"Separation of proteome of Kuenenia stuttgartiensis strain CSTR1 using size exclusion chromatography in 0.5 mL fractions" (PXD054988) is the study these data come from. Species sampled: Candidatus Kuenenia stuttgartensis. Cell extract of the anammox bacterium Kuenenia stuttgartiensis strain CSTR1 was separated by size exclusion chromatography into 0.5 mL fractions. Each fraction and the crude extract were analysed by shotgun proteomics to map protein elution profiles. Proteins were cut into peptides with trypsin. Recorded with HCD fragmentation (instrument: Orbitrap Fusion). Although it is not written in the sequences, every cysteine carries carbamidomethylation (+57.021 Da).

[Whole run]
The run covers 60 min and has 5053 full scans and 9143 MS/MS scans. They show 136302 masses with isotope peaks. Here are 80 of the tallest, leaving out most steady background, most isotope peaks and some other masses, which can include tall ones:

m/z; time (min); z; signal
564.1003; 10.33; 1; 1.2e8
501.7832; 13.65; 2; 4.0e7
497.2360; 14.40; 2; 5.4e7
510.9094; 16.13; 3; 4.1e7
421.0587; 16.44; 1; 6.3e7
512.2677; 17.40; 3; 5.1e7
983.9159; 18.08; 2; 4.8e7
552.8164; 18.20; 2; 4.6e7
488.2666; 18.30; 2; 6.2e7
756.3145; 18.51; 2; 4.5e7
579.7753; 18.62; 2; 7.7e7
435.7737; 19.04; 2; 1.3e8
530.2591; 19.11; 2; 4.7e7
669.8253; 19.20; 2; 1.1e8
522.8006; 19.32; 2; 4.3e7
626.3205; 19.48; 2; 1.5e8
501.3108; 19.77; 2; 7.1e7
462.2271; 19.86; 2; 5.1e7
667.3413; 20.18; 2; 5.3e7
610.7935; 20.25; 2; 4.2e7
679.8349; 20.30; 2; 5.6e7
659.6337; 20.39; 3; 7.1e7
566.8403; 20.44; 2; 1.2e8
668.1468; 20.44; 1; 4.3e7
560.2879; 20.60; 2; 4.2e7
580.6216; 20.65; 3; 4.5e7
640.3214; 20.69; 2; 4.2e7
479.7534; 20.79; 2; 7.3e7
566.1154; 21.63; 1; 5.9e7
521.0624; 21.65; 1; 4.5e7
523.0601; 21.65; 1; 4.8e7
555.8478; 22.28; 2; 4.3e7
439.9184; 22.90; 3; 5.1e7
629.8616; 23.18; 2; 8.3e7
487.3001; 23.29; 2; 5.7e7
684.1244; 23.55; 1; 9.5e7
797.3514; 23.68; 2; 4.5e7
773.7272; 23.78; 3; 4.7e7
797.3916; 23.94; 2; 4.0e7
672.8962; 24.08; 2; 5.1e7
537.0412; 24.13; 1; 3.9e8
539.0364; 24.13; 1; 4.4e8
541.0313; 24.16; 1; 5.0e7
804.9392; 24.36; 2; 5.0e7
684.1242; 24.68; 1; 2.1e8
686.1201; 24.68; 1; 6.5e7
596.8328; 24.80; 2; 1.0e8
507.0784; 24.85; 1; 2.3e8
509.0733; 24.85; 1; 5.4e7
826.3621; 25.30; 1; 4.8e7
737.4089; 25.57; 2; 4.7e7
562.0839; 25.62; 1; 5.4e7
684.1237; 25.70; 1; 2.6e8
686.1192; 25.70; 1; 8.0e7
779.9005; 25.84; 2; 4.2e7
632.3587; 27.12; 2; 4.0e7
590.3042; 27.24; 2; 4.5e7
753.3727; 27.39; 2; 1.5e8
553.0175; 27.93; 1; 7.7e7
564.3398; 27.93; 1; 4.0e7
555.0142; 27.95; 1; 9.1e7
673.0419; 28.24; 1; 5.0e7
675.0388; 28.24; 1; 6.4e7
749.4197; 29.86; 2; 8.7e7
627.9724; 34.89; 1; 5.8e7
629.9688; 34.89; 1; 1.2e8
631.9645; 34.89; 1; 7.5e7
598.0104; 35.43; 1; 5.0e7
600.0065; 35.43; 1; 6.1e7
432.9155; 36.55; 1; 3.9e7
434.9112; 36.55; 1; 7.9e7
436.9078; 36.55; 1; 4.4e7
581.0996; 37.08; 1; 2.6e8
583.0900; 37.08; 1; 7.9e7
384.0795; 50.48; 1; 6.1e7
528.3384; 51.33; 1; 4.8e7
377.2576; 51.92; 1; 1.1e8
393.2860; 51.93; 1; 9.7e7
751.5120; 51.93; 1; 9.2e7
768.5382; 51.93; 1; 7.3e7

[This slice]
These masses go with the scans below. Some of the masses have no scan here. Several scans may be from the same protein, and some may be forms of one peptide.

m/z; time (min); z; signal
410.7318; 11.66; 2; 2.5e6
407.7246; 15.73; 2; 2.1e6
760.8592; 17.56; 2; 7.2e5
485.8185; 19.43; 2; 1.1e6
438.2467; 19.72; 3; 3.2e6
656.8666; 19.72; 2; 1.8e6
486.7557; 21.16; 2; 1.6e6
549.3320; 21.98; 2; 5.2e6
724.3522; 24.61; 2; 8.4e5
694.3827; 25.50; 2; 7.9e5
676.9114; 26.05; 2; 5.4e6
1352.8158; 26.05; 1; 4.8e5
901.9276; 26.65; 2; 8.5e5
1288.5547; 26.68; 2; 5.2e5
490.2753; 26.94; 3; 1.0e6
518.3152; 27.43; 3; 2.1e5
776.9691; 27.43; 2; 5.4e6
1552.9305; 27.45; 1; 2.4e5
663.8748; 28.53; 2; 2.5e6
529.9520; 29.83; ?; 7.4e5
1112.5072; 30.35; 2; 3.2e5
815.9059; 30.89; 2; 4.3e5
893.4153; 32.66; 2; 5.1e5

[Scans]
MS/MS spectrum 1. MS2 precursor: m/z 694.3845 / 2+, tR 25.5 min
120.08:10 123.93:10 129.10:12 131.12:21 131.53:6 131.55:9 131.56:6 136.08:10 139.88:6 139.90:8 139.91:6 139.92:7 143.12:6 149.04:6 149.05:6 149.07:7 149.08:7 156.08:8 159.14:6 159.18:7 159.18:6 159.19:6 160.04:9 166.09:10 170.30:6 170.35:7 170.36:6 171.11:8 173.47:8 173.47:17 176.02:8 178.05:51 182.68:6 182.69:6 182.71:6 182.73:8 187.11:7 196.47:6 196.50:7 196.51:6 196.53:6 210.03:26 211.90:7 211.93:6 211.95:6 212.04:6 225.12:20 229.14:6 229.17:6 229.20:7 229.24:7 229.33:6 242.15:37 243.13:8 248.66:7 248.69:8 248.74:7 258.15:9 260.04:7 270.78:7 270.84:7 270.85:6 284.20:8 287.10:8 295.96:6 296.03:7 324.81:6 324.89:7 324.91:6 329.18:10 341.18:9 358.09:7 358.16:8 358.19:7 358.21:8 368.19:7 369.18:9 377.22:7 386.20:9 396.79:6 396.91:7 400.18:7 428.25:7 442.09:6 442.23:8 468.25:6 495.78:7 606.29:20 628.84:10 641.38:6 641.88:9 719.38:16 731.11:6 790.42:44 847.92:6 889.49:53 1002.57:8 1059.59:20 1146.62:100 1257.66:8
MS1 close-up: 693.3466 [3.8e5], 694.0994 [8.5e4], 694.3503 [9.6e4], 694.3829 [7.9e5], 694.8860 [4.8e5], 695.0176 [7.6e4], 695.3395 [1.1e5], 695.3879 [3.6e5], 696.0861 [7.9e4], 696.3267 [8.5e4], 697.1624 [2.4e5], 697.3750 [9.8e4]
Peptide: IQSGIVAINDMVK
Match confidence: confident
Peak annotations: 129.10 y1-H2O | 225.12 b2-NH3 | 242.15 b2 | 258.15 internal SGI | 284.20 internal IVA | 329.18 b3 | 358.21 a4 | 368.19 b4-H2O | 369.18 b4-NH3 | 377.22 y3 | 386.20 b4 | 606.29 y5 | 628.84 y12-H2O(2+) | 719.38 y6 | 790.42 y7 | 889.49 y8 | 1002.57 y9 | 1059.59 y10 | 1146.62 y11 | 1257.66 y12-NH3

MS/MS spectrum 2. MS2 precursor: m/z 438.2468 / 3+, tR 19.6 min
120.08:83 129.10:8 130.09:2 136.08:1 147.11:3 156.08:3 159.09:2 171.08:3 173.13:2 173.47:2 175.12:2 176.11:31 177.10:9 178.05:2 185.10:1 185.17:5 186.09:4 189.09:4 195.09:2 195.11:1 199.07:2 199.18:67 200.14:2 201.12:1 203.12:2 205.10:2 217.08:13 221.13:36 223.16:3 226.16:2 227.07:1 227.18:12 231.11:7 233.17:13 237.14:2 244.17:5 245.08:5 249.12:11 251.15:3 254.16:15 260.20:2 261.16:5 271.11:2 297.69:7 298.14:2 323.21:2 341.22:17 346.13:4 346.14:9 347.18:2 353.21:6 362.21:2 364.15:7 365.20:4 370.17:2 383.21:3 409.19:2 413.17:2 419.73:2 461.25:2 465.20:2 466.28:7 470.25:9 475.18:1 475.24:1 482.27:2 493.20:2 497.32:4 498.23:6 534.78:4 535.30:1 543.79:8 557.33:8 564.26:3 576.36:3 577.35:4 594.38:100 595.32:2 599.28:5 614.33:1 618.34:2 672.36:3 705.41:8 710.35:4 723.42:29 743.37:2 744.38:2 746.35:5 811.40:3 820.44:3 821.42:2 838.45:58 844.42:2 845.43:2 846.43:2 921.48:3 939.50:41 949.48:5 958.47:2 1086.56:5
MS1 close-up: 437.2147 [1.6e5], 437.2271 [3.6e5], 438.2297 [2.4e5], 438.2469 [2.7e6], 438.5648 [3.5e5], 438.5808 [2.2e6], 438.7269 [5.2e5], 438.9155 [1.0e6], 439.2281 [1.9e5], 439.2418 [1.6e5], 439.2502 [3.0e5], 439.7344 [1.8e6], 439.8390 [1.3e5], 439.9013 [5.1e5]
Peptide: IIFTDEPRPPK
Match confidence: confident
Peak annotations: 120.08 imm. F | 129.10 y1-H2O | 130.09 y1-NH3 | 147.11 y1 | 189.09 internal TD-CO | 195.11 internal PP | 199.07 internal TD-H2O | 199.18 a2 | 217.08 internal TD | 221.13 internal FT-CO | 226.16 y2-H2O | 227.07 internal DE-H2O | 227.18 b2 | 231.11 internal FT-H2O | 233.17 internal IF-CO | 244.17 y2 | 245.08 internal DE | 249.12 internal FT | 254.16 internal PR | 261.16 internal IF | 297.69 y5(2+) | 323.21 y3-H2O | 341.22 y3 | 346.13 internal TDE | 346.14 internal FTD-H2O | 353.21 y6-H2O(2+) | 362.21 y6(2+) | 364.15 internal FTD | 365.20 internal EPR-H2O | 383.21 internal EPR | 419.73 y7(2+) | 461.25 y8-H2O(2+) | 470.25 y8(2+) | 493.20 internal FTDE | 497.32 y4 | 498.23 internal DEPR | 534.78 y9-H2O(2+) | 543.79 y9(2+) | 577.35 y5-NH3 | 594.38 y5 | 705.41 y6-H2O | 723.42 y6 | 820.44 y7-H2O | 821.42 y7-NH3 | 838.45 y7 | 921.48 y8-H2O | 939.50 y8 | 1086.56 y9

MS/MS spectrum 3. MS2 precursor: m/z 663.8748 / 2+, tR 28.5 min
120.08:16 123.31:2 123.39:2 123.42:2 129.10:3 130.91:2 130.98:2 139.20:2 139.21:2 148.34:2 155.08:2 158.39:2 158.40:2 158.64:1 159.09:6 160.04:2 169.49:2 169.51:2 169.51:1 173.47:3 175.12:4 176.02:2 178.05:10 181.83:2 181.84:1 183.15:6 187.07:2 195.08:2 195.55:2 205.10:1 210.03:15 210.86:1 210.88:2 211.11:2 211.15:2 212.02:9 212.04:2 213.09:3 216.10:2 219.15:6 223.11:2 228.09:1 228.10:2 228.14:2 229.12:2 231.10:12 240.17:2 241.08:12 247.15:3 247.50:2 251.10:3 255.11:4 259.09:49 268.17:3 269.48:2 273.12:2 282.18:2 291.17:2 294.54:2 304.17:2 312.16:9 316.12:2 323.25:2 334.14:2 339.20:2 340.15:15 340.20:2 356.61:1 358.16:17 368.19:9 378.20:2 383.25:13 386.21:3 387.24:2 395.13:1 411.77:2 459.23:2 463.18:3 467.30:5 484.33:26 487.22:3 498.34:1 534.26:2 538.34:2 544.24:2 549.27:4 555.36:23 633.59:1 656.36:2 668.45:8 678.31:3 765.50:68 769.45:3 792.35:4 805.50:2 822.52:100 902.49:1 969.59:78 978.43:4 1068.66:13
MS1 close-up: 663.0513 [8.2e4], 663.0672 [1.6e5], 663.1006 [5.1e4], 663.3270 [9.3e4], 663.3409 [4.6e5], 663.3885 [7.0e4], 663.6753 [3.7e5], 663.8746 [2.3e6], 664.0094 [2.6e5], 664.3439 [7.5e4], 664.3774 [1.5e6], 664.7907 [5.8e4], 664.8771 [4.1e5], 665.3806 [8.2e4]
Peptide: EEVFGPIAPVLR
Match confidence: confident
Peak annotations: 120.08 imm. F | 155.08 internal GP | 175.12 y1 | 183.15 internal PI-CO | 205.10 internal FG | 211.11 internal EV-H2O | 211.15 internal PI | 219.15 internal VF-CO | 229.12 internal EV | 231.10 a2 | 241.08 b2-H2O | 247.15 internal VF | 259.09 b2 | 268.17 internal GPI | 282.18 internal PIA | 304.17 internal VFG | 339.20 internal GPIA | 340.15 b3-H2O | 358.16 b3 | 383.25 y7(2+) | 411.77 y8(2+) | 467.30 y4-NH3 | 484.33 y4 | 487.22 b4-H2O | 538.34 y5-NH3 | 544.24 b5-H2O | 555.36 y5 | 668.45 y6 | 765.50 y7 | 805.50 y8-NH3 | 822.52 y8 | 969.59 y9 | 1068.66 y10

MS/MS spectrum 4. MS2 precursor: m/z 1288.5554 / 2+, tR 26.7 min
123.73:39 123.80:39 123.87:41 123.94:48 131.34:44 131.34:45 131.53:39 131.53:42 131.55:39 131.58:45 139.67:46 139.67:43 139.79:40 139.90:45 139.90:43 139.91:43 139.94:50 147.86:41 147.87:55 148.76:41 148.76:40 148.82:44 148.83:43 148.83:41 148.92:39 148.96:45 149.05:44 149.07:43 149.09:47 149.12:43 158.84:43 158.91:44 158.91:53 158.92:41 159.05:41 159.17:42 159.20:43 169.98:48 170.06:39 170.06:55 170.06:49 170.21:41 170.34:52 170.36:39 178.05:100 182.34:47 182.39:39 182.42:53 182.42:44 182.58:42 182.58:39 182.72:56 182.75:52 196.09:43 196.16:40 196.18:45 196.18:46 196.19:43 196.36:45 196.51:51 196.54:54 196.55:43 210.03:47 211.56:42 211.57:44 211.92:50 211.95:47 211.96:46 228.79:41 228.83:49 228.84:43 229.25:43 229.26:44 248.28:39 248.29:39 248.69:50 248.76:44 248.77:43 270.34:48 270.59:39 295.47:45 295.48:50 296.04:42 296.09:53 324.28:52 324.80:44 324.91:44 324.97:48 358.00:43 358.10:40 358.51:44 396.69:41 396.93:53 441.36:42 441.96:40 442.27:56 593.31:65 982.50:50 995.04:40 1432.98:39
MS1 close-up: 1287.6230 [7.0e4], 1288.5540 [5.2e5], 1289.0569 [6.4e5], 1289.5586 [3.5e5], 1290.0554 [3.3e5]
Peptide: VGDEECTTGNNGTCVFELRPGTY
Match confidence: possible
Peak annotations: 593.31 y5 | 982.50 y8

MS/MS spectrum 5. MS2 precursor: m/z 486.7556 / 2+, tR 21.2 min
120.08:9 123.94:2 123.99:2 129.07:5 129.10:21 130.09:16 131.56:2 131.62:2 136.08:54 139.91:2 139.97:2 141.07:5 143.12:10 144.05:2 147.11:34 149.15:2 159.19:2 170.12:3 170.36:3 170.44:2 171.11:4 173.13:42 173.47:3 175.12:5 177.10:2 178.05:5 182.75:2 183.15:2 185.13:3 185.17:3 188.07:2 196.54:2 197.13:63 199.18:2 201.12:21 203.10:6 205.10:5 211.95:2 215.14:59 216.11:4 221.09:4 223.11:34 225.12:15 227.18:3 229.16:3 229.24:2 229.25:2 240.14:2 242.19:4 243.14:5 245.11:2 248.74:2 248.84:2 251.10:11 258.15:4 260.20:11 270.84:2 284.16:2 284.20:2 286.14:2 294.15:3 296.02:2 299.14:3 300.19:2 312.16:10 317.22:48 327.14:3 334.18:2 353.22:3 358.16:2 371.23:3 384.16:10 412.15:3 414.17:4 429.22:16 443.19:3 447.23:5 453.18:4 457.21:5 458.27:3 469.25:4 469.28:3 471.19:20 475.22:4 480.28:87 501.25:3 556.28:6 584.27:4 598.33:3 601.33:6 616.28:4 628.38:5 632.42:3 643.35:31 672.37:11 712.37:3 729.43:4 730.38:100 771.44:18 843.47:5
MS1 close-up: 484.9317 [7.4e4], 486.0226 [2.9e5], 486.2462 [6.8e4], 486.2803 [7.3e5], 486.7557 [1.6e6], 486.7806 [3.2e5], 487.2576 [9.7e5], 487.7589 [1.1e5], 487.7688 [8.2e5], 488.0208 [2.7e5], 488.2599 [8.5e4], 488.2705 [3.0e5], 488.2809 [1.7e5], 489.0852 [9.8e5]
Peptide: ELSYYGIK
Match confidence: confident
Peak annotations: 129.10 y1-H2O | 130.09 y1-NH3 | 136.08 imm. Y | 143.12 internal GI-CO | 147.11 y1 | 171.11 internal GI | 215.14 a2 | 221.09 internal YG | 223.11 internal SY-CO | 225.12 b2-H2O | 242.19 y2-H2O | 243.14 b2 | 251.10 internal SY | 260.20 y2 | 299.14 internal YY-CO | 300.19 y3-NH3 | 312.16 b3-H2O | 317.22 y3 | 327.14 internal YY | 334.18 internal YGI | 384.16 internal YYG | 414.17 internal SYY | 471.19 internal SYYG | 475.22 b4-H2O | 480.28 y4 | 643.35 y5 | 712.37 y6-H2O | 730.38 y6 | 843.47 y7
Probably co-isolated: SIVADPLTR, charge 2, m/z 486.28; its peaks: 175.12 y1 | 201.12 b2 | 371.23 b4 | 601.33 y5 | 672.37 y6 | 771.44 y7

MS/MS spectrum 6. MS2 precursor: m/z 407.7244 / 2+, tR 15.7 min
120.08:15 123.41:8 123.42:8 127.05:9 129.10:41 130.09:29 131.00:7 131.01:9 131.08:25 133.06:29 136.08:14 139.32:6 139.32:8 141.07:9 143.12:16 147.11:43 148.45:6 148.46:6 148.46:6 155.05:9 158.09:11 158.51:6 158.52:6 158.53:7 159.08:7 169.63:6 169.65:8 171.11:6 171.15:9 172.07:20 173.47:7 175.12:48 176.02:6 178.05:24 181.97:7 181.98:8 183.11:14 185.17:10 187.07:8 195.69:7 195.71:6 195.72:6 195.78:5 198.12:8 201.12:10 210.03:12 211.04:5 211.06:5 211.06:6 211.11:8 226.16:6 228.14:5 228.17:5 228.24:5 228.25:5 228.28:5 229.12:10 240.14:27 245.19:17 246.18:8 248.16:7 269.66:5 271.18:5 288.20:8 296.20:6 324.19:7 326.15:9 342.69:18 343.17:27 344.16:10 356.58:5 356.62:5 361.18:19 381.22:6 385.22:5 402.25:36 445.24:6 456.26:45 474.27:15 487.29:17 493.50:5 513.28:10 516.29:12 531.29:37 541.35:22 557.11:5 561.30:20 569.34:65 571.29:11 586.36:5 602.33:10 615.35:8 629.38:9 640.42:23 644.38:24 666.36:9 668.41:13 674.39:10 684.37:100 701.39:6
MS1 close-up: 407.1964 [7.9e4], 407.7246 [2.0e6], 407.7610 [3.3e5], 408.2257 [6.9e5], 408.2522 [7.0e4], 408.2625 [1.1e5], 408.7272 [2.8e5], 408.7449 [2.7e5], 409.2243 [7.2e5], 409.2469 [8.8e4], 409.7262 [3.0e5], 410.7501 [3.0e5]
Peptide: no peptide assigned

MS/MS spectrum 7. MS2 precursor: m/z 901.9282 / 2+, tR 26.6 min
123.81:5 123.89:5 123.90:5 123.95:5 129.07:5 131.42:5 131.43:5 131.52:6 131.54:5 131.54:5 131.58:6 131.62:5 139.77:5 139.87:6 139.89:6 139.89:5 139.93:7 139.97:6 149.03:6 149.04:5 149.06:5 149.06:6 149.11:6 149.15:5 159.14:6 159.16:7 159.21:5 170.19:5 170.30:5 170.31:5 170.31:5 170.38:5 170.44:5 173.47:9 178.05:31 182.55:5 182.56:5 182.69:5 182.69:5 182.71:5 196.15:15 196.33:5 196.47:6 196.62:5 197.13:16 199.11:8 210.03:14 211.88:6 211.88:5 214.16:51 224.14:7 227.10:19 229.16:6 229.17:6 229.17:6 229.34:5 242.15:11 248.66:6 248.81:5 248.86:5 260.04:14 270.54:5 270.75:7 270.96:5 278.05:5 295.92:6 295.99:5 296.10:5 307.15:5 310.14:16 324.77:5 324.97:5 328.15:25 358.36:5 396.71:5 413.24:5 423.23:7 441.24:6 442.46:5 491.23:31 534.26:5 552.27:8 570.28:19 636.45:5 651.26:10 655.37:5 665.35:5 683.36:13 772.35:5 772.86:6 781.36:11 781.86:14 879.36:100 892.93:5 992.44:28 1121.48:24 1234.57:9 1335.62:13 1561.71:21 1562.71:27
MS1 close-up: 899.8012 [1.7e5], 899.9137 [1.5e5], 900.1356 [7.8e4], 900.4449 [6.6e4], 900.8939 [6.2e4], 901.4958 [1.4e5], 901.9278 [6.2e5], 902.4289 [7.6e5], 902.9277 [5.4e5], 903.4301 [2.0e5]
Peptide: QIPETIELPMCPSCK
Match confidence: confident
Peak annotations: 214.16 a2 | 224.14 b2-H2O | 242.15 b2 | 307.15 y2 | 310.14 internal PET-H2O | 328.15 internal PET | 441.24 internal IPET | 491.23 y4 | 552.27 b5-NH3 | 570.28 internal PETIE | 651.26 y5 | 665.35 b6-NH3 | 683.36 internal PETIEL | 772.35 y13-H2O(2+) | 772.86 y13-H2O(2+) isotope | 781.36 y13(2+) | 781.86 y13(2+) isotope | 879.36 y7 | 892.93 parent-H2O(2+) | 992.44 y8 | 1121.48 y9 | 1234.57 y10 | 1335.62 y11 | 1561.71 y13 | 1562.71 y13 isotope

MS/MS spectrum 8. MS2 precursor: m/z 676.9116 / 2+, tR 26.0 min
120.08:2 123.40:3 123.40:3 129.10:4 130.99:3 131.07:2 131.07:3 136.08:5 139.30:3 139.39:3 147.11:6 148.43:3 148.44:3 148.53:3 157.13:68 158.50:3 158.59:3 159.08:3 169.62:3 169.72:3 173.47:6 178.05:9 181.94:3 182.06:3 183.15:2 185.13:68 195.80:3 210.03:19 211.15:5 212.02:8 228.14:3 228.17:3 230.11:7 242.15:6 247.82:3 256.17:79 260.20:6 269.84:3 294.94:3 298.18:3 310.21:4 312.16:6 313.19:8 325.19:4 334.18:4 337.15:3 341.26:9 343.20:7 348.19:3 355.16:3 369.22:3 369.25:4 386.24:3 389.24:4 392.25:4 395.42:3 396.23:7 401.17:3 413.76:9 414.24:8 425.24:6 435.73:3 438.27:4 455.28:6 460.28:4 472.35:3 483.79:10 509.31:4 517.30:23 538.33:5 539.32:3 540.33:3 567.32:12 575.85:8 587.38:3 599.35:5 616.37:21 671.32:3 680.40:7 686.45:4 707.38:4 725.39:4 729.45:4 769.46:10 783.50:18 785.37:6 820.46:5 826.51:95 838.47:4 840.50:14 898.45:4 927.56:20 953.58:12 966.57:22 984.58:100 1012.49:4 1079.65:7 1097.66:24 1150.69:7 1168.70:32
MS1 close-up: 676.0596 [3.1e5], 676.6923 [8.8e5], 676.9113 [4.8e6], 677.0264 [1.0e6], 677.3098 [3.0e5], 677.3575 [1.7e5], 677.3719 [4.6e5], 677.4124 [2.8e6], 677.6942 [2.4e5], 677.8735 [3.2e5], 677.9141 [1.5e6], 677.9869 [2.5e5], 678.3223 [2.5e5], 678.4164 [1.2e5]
Peptide: AIAIGTPIVGAEIK
Match confidence: confident
Peak annotations: 129.10 y1-H2O | 147.11 y1 | 157.13 a2 | 159.08 internal GT | 183.15 internal PI-CO | 185.13 b2 | 211.15 internal PI | 228.14 internal VGA | 228.17 a3 | 242.15 internal AIG | 256.17 b3 | 260.20 y2 | 310.21 internal PIV | 341.26 a4 | 343.20 internal AIGT | 369.22 internal IGTP | 369.25 b4 | 389.24 y3 | 413.76 y8(2+) | 438.27 internal PIVGA | 455.28 y9-H2O(2+) | 460.28 y4 | 483.79 y10-H2O(2+) | 509.31 b6-H2O | 517.30 y5 | 540.33 y11-H2O(2+) | 567.32 internal PIVGAE | 575.85 y12-H2O(2+) | 616.37 y6 | 729.45 y7 | 826.51 y8 | 927.56 y9 | 966.57 y10-H2O | 984.58 y10 | 1079.65 y11-H2O | 1097.66 y11 | 1150.69 y12-H2O | 1168.70 y12

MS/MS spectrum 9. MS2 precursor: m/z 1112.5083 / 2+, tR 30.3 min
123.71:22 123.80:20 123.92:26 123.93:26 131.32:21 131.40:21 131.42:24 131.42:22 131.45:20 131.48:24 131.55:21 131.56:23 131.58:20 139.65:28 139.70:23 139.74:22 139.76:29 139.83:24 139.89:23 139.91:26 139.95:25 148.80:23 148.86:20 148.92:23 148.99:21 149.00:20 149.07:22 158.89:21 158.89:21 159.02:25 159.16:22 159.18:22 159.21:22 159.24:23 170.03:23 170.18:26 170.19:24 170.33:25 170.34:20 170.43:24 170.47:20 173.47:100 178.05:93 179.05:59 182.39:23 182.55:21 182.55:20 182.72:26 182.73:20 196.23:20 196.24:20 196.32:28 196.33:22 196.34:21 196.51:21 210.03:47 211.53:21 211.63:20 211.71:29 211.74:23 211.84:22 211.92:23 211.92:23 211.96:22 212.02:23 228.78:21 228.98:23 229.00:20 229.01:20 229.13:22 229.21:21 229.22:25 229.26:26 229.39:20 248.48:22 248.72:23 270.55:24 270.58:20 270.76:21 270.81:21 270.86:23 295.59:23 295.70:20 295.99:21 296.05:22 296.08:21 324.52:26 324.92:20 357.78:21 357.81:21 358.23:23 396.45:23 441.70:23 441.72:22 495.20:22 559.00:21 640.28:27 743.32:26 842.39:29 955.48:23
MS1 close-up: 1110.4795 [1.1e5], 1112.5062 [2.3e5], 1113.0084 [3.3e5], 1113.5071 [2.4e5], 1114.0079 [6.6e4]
Peptide: VANEEEAVLVANDTEYGLGAC
Match confidence: likely
Peak annotations: 179.05 y1 | 640.28 y6 | 743.32 b7 | 842.39 b8 | 955.48 b9

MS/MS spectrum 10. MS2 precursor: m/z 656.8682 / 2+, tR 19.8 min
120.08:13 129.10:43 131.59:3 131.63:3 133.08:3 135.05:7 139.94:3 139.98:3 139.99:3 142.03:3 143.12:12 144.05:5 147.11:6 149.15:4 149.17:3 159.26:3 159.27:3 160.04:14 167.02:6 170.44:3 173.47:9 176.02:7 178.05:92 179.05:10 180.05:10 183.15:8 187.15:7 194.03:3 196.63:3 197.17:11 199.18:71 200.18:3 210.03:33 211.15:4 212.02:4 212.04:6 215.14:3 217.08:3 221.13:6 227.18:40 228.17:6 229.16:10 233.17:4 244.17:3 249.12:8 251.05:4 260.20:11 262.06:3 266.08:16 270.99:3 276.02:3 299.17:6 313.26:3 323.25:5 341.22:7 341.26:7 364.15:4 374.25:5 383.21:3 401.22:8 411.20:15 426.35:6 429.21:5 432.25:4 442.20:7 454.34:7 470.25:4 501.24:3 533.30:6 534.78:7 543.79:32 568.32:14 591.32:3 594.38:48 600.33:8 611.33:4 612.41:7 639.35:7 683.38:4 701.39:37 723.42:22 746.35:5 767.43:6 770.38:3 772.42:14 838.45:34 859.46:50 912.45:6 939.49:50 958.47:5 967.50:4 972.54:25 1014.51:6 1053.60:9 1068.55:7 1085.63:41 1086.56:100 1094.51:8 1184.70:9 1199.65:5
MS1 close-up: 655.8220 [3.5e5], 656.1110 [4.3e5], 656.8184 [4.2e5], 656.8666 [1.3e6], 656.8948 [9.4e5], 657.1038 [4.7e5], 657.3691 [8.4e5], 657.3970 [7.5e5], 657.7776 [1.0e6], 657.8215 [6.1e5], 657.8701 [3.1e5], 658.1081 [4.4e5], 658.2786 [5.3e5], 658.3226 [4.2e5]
Same neutral mass as scan 2, at another charge and at about the same time. The peaks in common include scan 2's y3, y5, y6, y7, y8, y8(2+), y9 and y9(2+).
Peptide: IIFTDEPRPPK
Match confidence: confident
Peak annotations: 120.08 imm. F | 129.10 y1-H2O | 147.11 y1 | 199.18 a2 | 227.18 b2 | 244.17 y2 | 341.22 y3 | 364.15 internal FTD | 374.25 b3 | 383.21 internal EPR | 470.25 y8(2+) | 534.78 y9-H2O(2+) | 543.79 y9(2+) | 591.32 y10-H2O(2+) | 594.38 y5 | 600.33 y10(2+) | 723.42 y6 | 838.45 y7 | 939.49 y8 | 1068.55 y9-H2O | 1086.56 y9 | 1199.65 y10

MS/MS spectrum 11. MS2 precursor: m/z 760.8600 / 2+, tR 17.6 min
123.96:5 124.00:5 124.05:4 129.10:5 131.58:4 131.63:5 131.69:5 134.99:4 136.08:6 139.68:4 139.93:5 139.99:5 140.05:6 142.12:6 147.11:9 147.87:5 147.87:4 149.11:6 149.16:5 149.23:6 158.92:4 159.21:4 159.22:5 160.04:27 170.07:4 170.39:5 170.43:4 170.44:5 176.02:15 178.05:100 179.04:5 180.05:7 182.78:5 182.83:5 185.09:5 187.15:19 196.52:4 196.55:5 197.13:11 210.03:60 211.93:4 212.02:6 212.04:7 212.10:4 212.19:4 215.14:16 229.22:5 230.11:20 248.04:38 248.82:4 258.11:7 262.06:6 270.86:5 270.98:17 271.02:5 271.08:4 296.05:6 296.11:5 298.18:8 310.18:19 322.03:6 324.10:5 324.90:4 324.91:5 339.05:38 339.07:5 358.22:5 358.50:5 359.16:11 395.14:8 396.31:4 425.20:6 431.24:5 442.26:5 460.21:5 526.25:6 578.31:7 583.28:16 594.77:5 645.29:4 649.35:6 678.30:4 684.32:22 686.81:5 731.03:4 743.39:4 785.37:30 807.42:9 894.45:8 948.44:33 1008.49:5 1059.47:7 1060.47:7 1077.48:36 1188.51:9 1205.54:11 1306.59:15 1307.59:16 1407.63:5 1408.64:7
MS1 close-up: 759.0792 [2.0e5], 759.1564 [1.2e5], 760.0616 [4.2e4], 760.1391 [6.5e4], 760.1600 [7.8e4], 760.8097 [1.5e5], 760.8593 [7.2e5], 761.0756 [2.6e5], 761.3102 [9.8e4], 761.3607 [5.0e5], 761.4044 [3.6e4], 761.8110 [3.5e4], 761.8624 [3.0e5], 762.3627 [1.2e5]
Peptide: ITTQEYTTGTDYK
Match confidence: confident
Peak annotations: 129.10 y1-H2O | 136.08 imm. Y | 147.11 y1 | 187.15 a2 | 197.13 b2-H2O | 215.14 b2 | 298.18 b3-H2O | 310.18 y2 | 359.16 internal TQE | 425.20 y3 | 460.21 internal TTQE | 526.25 y4 | 583.28 y5 | 684.32 y6 | 785.37 y7 | 948.44 y8 | 1059.47 y9-H2O | 1060.47 y9-H2O isotope | 1077.48 y9 | 1188.51 y10-NH3 | 1205.54 y10 | 1306.59 y11 | 1307.59 y11 isotope | 1407.63 y12 | 1408.64 y12 isotope

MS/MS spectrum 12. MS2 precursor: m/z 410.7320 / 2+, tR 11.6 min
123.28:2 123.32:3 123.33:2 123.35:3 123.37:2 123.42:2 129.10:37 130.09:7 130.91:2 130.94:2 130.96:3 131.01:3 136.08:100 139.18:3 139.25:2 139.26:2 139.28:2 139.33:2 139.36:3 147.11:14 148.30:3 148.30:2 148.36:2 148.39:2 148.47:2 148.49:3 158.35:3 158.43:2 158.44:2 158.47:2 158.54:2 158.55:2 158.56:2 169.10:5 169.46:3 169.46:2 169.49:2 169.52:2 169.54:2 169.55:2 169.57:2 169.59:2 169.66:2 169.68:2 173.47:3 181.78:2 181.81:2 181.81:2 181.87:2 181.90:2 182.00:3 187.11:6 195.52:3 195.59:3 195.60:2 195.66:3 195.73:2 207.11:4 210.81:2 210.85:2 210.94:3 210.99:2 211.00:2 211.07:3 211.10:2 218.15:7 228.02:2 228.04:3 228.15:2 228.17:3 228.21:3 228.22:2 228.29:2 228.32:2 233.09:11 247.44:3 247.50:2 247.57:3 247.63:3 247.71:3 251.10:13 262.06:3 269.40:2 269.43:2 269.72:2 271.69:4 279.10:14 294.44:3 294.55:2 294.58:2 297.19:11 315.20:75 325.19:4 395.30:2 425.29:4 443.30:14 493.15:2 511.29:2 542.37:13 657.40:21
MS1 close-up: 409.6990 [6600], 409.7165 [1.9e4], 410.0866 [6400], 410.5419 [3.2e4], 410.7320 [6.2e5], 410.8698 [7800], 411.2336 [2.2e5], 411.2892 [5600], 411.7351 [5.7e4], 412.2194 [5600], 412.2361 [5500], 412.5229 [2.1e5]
Peptide: YDVKPAK
Match confidence: confident
Peak annotations: 129.10 y1-H2O | 130.09 y1-NH3 | 136.08 imm. Y | 147.11 y1 | 169.10 internal PA | 218.15 y2 | 228.17 internal VK | 251.10 a2 | 271.69 y5(2+) | 279.10 b2 | 297.19 y3-H2O | 315.20 y3 | 425.29 y4-H2O | 443.30 y4 | 542.37 y5 | 657.40 y6

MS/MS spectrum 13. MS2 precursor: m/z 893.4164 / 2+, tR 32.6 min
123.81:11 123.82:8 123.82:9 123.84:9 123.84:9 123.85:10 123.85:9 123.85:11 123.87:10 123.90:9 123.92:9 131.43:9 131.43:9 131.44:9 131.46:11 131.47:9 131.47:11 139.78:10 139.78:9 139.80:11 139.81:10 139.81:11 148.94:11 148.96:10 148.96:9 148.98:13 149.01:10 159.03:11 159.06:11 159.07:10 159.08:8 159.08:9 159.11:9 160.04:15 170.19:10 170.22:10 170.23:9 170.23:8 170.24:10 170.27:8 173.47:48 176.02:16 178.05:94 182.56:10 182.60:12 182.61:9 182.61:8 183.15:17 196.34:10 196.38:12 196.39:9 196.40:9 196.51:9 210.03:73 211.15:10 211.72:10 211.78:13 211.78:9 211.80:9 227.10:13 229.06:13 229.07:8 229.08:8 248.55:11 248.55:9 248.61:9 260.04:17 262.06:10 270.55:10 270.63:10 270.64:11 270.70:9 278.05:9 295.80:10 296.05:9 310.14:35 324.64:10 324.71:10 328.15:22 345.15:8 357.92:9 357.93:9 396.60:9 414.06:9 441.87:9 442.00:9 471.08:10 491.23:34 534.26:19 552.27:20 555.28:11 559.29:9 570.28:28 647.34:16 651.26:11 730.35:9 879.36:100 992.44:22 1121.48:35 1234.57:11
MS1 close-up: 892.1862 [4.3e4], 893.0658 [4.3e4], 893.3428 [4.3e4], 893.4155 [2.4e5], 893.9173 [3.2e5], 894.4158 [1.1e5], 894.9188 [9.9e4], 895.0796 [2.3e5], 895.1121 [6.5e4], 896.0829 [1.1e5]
Against scan 7, this peptide measures about 17.02 Da lighter. Shared peaks include scan 7's y4, y5, y7, y8, y9 and y10.
Peptide: (pyro)-QIPETIELPMCPSCK
Match confidence: probable
Peak annotations: 491.23 y4 | 534.26 b5-H2O | 552.27 b5 | 647.34 b6-H2O | 651.26 y5 | 879.36 y7 | 992.44 y8 | 1121.48 y9 | 1234.57 y10

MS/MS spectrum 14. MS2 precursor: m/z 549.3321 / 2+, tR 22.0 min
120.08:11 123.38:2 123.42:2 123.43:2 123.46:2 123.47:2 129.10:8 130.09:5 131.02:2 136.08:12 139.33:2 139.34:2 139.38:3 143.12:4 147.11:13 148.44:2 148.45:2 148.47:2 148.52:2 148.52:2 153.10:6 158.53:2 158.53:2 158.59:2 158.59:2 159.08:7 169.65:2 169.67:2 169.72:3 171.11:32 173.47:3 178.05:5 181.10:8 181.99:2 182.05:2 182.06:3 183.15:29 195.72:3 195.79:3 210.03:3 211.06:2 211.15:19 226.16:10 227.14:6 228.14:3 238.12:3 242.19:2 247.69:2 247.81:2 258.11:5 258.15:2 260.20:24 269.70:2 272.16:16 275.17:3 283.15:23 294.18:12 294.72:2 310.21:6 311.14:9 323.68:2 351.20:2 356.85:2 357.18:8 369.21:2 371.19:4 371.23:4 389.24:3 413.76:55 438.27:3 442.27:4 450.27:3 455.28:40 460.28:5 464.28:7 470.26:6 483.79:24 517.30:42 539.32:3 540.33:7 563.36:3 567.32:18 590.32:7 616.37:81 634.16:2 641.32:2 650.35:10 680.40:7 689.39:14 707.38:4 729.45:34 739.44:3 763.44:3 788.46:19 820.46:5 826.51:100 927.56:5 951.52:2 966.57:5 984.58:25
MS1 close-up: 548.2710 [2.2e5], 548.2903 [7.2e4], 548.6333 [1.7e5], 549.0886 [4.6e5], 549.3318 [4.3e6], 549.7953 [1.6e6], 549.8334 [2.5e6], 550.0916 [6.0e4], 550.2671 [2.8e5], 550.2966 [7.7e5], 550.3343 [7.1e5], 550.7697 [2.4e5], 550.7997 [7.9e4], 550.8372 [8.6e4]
Relative to scan 8, this peptide measures about 255.16 Da lighter. Shared peaks include scan 8's y4, y5, y6, y7, y8, y8(2+), y9 and y10.
Peptide: IGTPIVGAEIK
Match confidence: confident
Peak annotations: 129.10 y1-H2O | 130.09 y1-NH3 | 143.12 a2 | 147.11 y1 | 153.10 b2-H2O | 159.08 internal GT | 171.11 b2 | 183.15 internal PI-CO | 211.15 internal PI | 228.14 internal VGA | 242.19 y2-H2O | 258.11 internal GAE | 260.20 y2 | 272.16 b3 | 310.21 internal PIV | 351.20 b4-H2O | 357.18 internal VGAE | 369.21 b4 | 371.19 internal GAEI | 371.23 y3-H2O | 389.24 y3 | 413.76 y8(2+) | 438.27 internal PIVGA | 442.27 y4-H2O | 455.28 y9-H2O(2+) | 460.28 y4 | 464.28 y9(2+) | 483.79 y10-H2O(2+) | 517.30 y5 | 540.33 parent-H2O(2+) | 563.36 b6-H2O | 567.32 internal PIVGAE | 616.37 y6 | 729.45 y7 | 820.46 b9-H2O | 826.51 y8 | 927.56 y9 | 966.57 y10-H2O | 984.58 y10

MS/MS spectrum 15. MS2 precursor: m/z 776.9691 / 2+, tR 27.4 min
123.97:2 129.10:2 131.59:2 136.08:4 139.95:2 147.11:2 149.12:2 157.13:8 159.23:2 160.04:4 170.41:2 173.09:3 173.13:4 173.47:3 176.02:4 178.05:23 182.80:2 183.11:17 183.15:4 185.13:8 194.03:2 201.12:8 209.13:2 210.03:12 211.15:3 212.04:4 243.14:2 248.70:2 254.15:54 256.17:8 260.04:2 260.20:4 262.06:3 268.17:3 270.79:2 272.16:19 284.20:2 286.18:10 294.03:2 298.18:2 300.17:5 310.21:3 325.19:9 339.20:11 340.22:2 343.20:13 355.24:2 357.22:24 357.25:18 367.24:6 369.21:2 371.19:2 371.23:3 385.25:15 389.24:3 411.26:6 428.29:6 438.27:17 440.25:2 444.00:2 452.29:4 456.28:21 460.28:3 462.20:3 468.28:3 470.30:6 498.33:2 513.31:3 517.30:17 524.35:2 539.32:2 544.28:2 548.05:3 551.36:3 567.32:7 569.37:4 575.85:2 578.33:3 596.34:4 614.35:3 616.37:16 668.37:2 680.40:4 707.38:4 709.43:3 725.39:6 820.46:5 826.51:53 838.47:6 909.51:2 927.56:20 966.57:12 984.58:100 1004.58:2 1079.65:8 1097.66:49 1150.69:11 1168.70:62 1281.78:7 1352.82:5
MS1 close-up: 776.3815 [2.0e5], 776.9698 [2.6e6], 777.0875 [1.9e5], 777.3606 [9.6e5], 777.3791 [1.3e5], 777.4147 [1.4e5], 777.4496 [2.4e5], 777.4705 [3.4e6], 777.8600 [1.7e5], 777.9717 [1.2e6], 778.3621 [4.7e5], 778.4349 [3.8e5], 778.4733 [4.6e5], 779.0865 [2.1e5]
Relative to scan 8, the neutral mass is about 200.12 Da heavier. Shared peaks include scan 8's y4, y5, y6, y8, y9, y10, y11 and y12. Shifted by that mass: scan 8's b2 to 385.25 (b4 here), b3 to 456.28 (b5 here), b4 to 569.37 (b6 here).
Peptide: VTAIAIGTPIVGAEIK
Match confidence: confident
Peak annotations: 129.10 y1-H2O | 147.11 y1 | 157.13 internal AI-CO | 173.09 internal TA | 173.13 a2 | 183.11 b2-H2O | 183.15 internal PI-CO | 185.13 internal AI | 201.12 b2 | 211.15 internal PI | 243.14 internal EI | 254.15 b3-H2O | 256.17 internal AIA | 260.20 y2 | 268.17 internal TAI-H2O | 272.16 b3 | 286.18 internal TAI | 310.21 internal PIV | 343.20 internal AIGT | 355.24 internal IAIG | 357.22 internal TAIA | 357.25 a4 | 367.24 b4-H2O | 369.21 internal IGTP | 371.19 internal GAEI | 371.23 y3-H2O | 385.25 b4 | 389.24 y3 | 411.26 internal TPIV | 428.29 a5 | 438.27 b5-H2O | 456.28 b5 | 460.28 y4 | 517.30 y5 | 551.36 b6-H2O | 567.32 internal PIVGAE | 569.37 b6 | 575.85 y12-H2O(2+) | 616.37 y6 | 709.43 b8-H2O | 826.51 y8 | 927.56 y9 | 966.57 y10-H2O | 984.58 y10 | 1079.65 y11-H2O | 1097.66 y11 | 1150.69 y12-H2O | 1168.70 y12 | 1281.78 y13 | 1352.82 y14

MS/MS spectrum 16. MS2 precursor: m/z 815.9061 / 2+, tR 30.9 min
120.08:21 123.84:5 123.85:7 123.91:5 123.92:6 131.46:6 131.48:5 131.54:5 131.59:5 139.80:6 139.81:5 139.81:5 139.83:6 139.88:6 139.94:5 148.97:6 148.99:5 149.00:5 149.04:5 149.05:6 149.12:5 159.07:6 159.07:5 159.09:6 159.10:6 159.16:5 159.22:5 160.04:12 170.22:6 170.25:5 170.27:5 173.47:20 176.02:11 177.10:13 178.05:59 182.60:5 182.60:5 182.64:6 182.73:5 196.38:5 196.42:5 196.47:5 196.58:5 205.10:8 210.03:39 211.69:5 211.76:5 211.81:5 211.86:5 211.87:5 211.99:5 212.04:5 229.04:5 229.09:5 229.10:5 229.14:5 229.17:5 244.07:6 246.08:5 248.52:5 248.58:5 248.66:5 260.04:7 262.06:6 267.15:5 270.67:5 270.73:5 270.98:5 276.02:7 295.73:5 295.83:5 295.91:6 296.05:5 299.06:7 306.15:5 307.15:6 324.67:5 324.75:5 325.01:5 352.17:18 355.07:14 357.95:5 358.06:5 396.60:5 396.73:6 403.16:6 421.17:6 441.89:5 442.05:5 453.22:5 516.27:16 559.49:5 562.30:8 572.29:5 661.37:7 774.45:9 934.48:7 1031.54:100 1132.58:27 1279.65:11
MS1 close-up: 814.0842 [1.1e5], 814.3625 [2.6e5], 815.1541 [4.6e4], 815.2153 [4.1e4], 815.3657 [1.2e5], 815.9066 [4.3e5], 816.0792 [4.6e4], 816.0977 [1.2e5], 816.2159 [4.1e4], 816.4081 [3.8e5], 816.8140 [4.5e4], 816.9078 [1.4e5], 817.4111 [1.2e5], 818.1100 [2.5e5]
Peptide: GFFFTPCIVTNATR
Match confidence: confident
Peak annotations: 120.08 imm. F | 177.10 a2 | 205.10 b2 | 352.17 b3 | 516.27 y9(2+) | 562.30 y5 | 661.37 y6 | 774.45 y7 | 934.48 y8 | 1031.54 y9 | 1132.58 y10 | 1279.65 y11

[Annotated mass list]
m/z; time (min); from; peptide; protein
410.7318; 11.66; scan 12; YDVKPAK; Assembly factor of hydrazine dehydrogenase (Q1PXB2)
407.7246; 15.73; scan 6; no label; -
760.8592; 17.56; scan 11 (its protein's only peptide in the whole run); ITTQEYTTGTDYK; PemK-like protein (Q1Q727) (rests on one peptide)
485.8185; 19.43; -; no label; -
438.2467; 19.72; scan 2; IIFTDEPRPPK; gabD
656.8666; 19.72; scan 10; IIFTDEPRPPK; gabD
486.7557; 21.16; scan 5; ELSYYGIK; gabD
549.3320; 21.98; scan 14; IGTPIVGAEIK; Assembly factor of hydrazine dehydrogenase (Q1PXB2)
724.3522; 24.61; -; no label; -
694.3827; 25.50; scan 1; IQSGIVAINDMVK; gabD
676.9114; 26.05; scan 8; AIAIGTPIVGAEIK; Assembly factor of hydrazine dehydrogenase (Q1PXB2)
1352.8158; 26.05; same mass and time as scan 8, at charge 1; AIAIGTPIVGAEIK; Assembly factor of hydrazine dehydrogenase (Q1PXB2)
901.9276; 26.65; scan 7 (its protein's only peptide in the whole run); QIPETIELPMCPSCK; Uncharacterized protein (Q1Q4X7) (rests on one peptide)
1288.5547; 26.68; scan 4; VGDEECTTGNNGTCVFELRPGTY (uncertain); Assembly factor of hydrazine dehydrogenase (Q1PXB2), if the peptide is right
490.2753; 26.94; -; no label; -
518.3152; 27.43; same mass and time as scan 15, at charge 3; VTAIAIGTPIVGAEIK; Assembly factor of hydrazine dehydrogenase (Q1PXB2)
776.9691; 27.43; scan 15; VTAIAIGTPIVGAEIK; Assembly factor of hydrazine dehydrogenase (Q1PXB2)
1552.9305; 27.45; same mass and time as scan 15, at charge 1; VTAIAIGTPIVGAEIK; Assembly factor of hydrazine dehydrogenase (Q1PXB2)
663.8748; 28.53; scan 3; EEVFGPIAPVLR; gabD
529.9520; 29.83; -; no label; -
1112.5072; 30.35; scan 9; VANEEEAVLVANDTEYGLGAC (uncertain); gabD, if the peptide is right
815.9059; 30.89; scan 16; GFFFTPCIVTNATR; gabD
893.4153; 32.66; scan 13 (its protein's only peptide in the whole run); (pyro)-QIPETIELPMCPSCK; Uncharacterized protein (Q1Q4X7) (rests on one peptide)

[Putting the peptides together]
- Scans 1, 2, 3, 5, 10 and 16: 5 peptides of Putative succinate-semialdehyde dehydrogenase [NADP(+)] (gabD, A0A6G7GTI6, Kuenenia stuttgartiensis). These scans cover residues 327-351, 358-369, 406-418 and 436-443 of its 455 residues. Scan 9 may belong here too.
- Scans 8, 12, 14 and 15: 4 peptides of Assembly factor of hydrazine dehydrogenase (KsCSTR_42650, Q1PXB2, Kuenenia stuttgartiensis). These scans cover residues 56-62 and 65-80 of its 144 residues. Scan 4 may belong here too.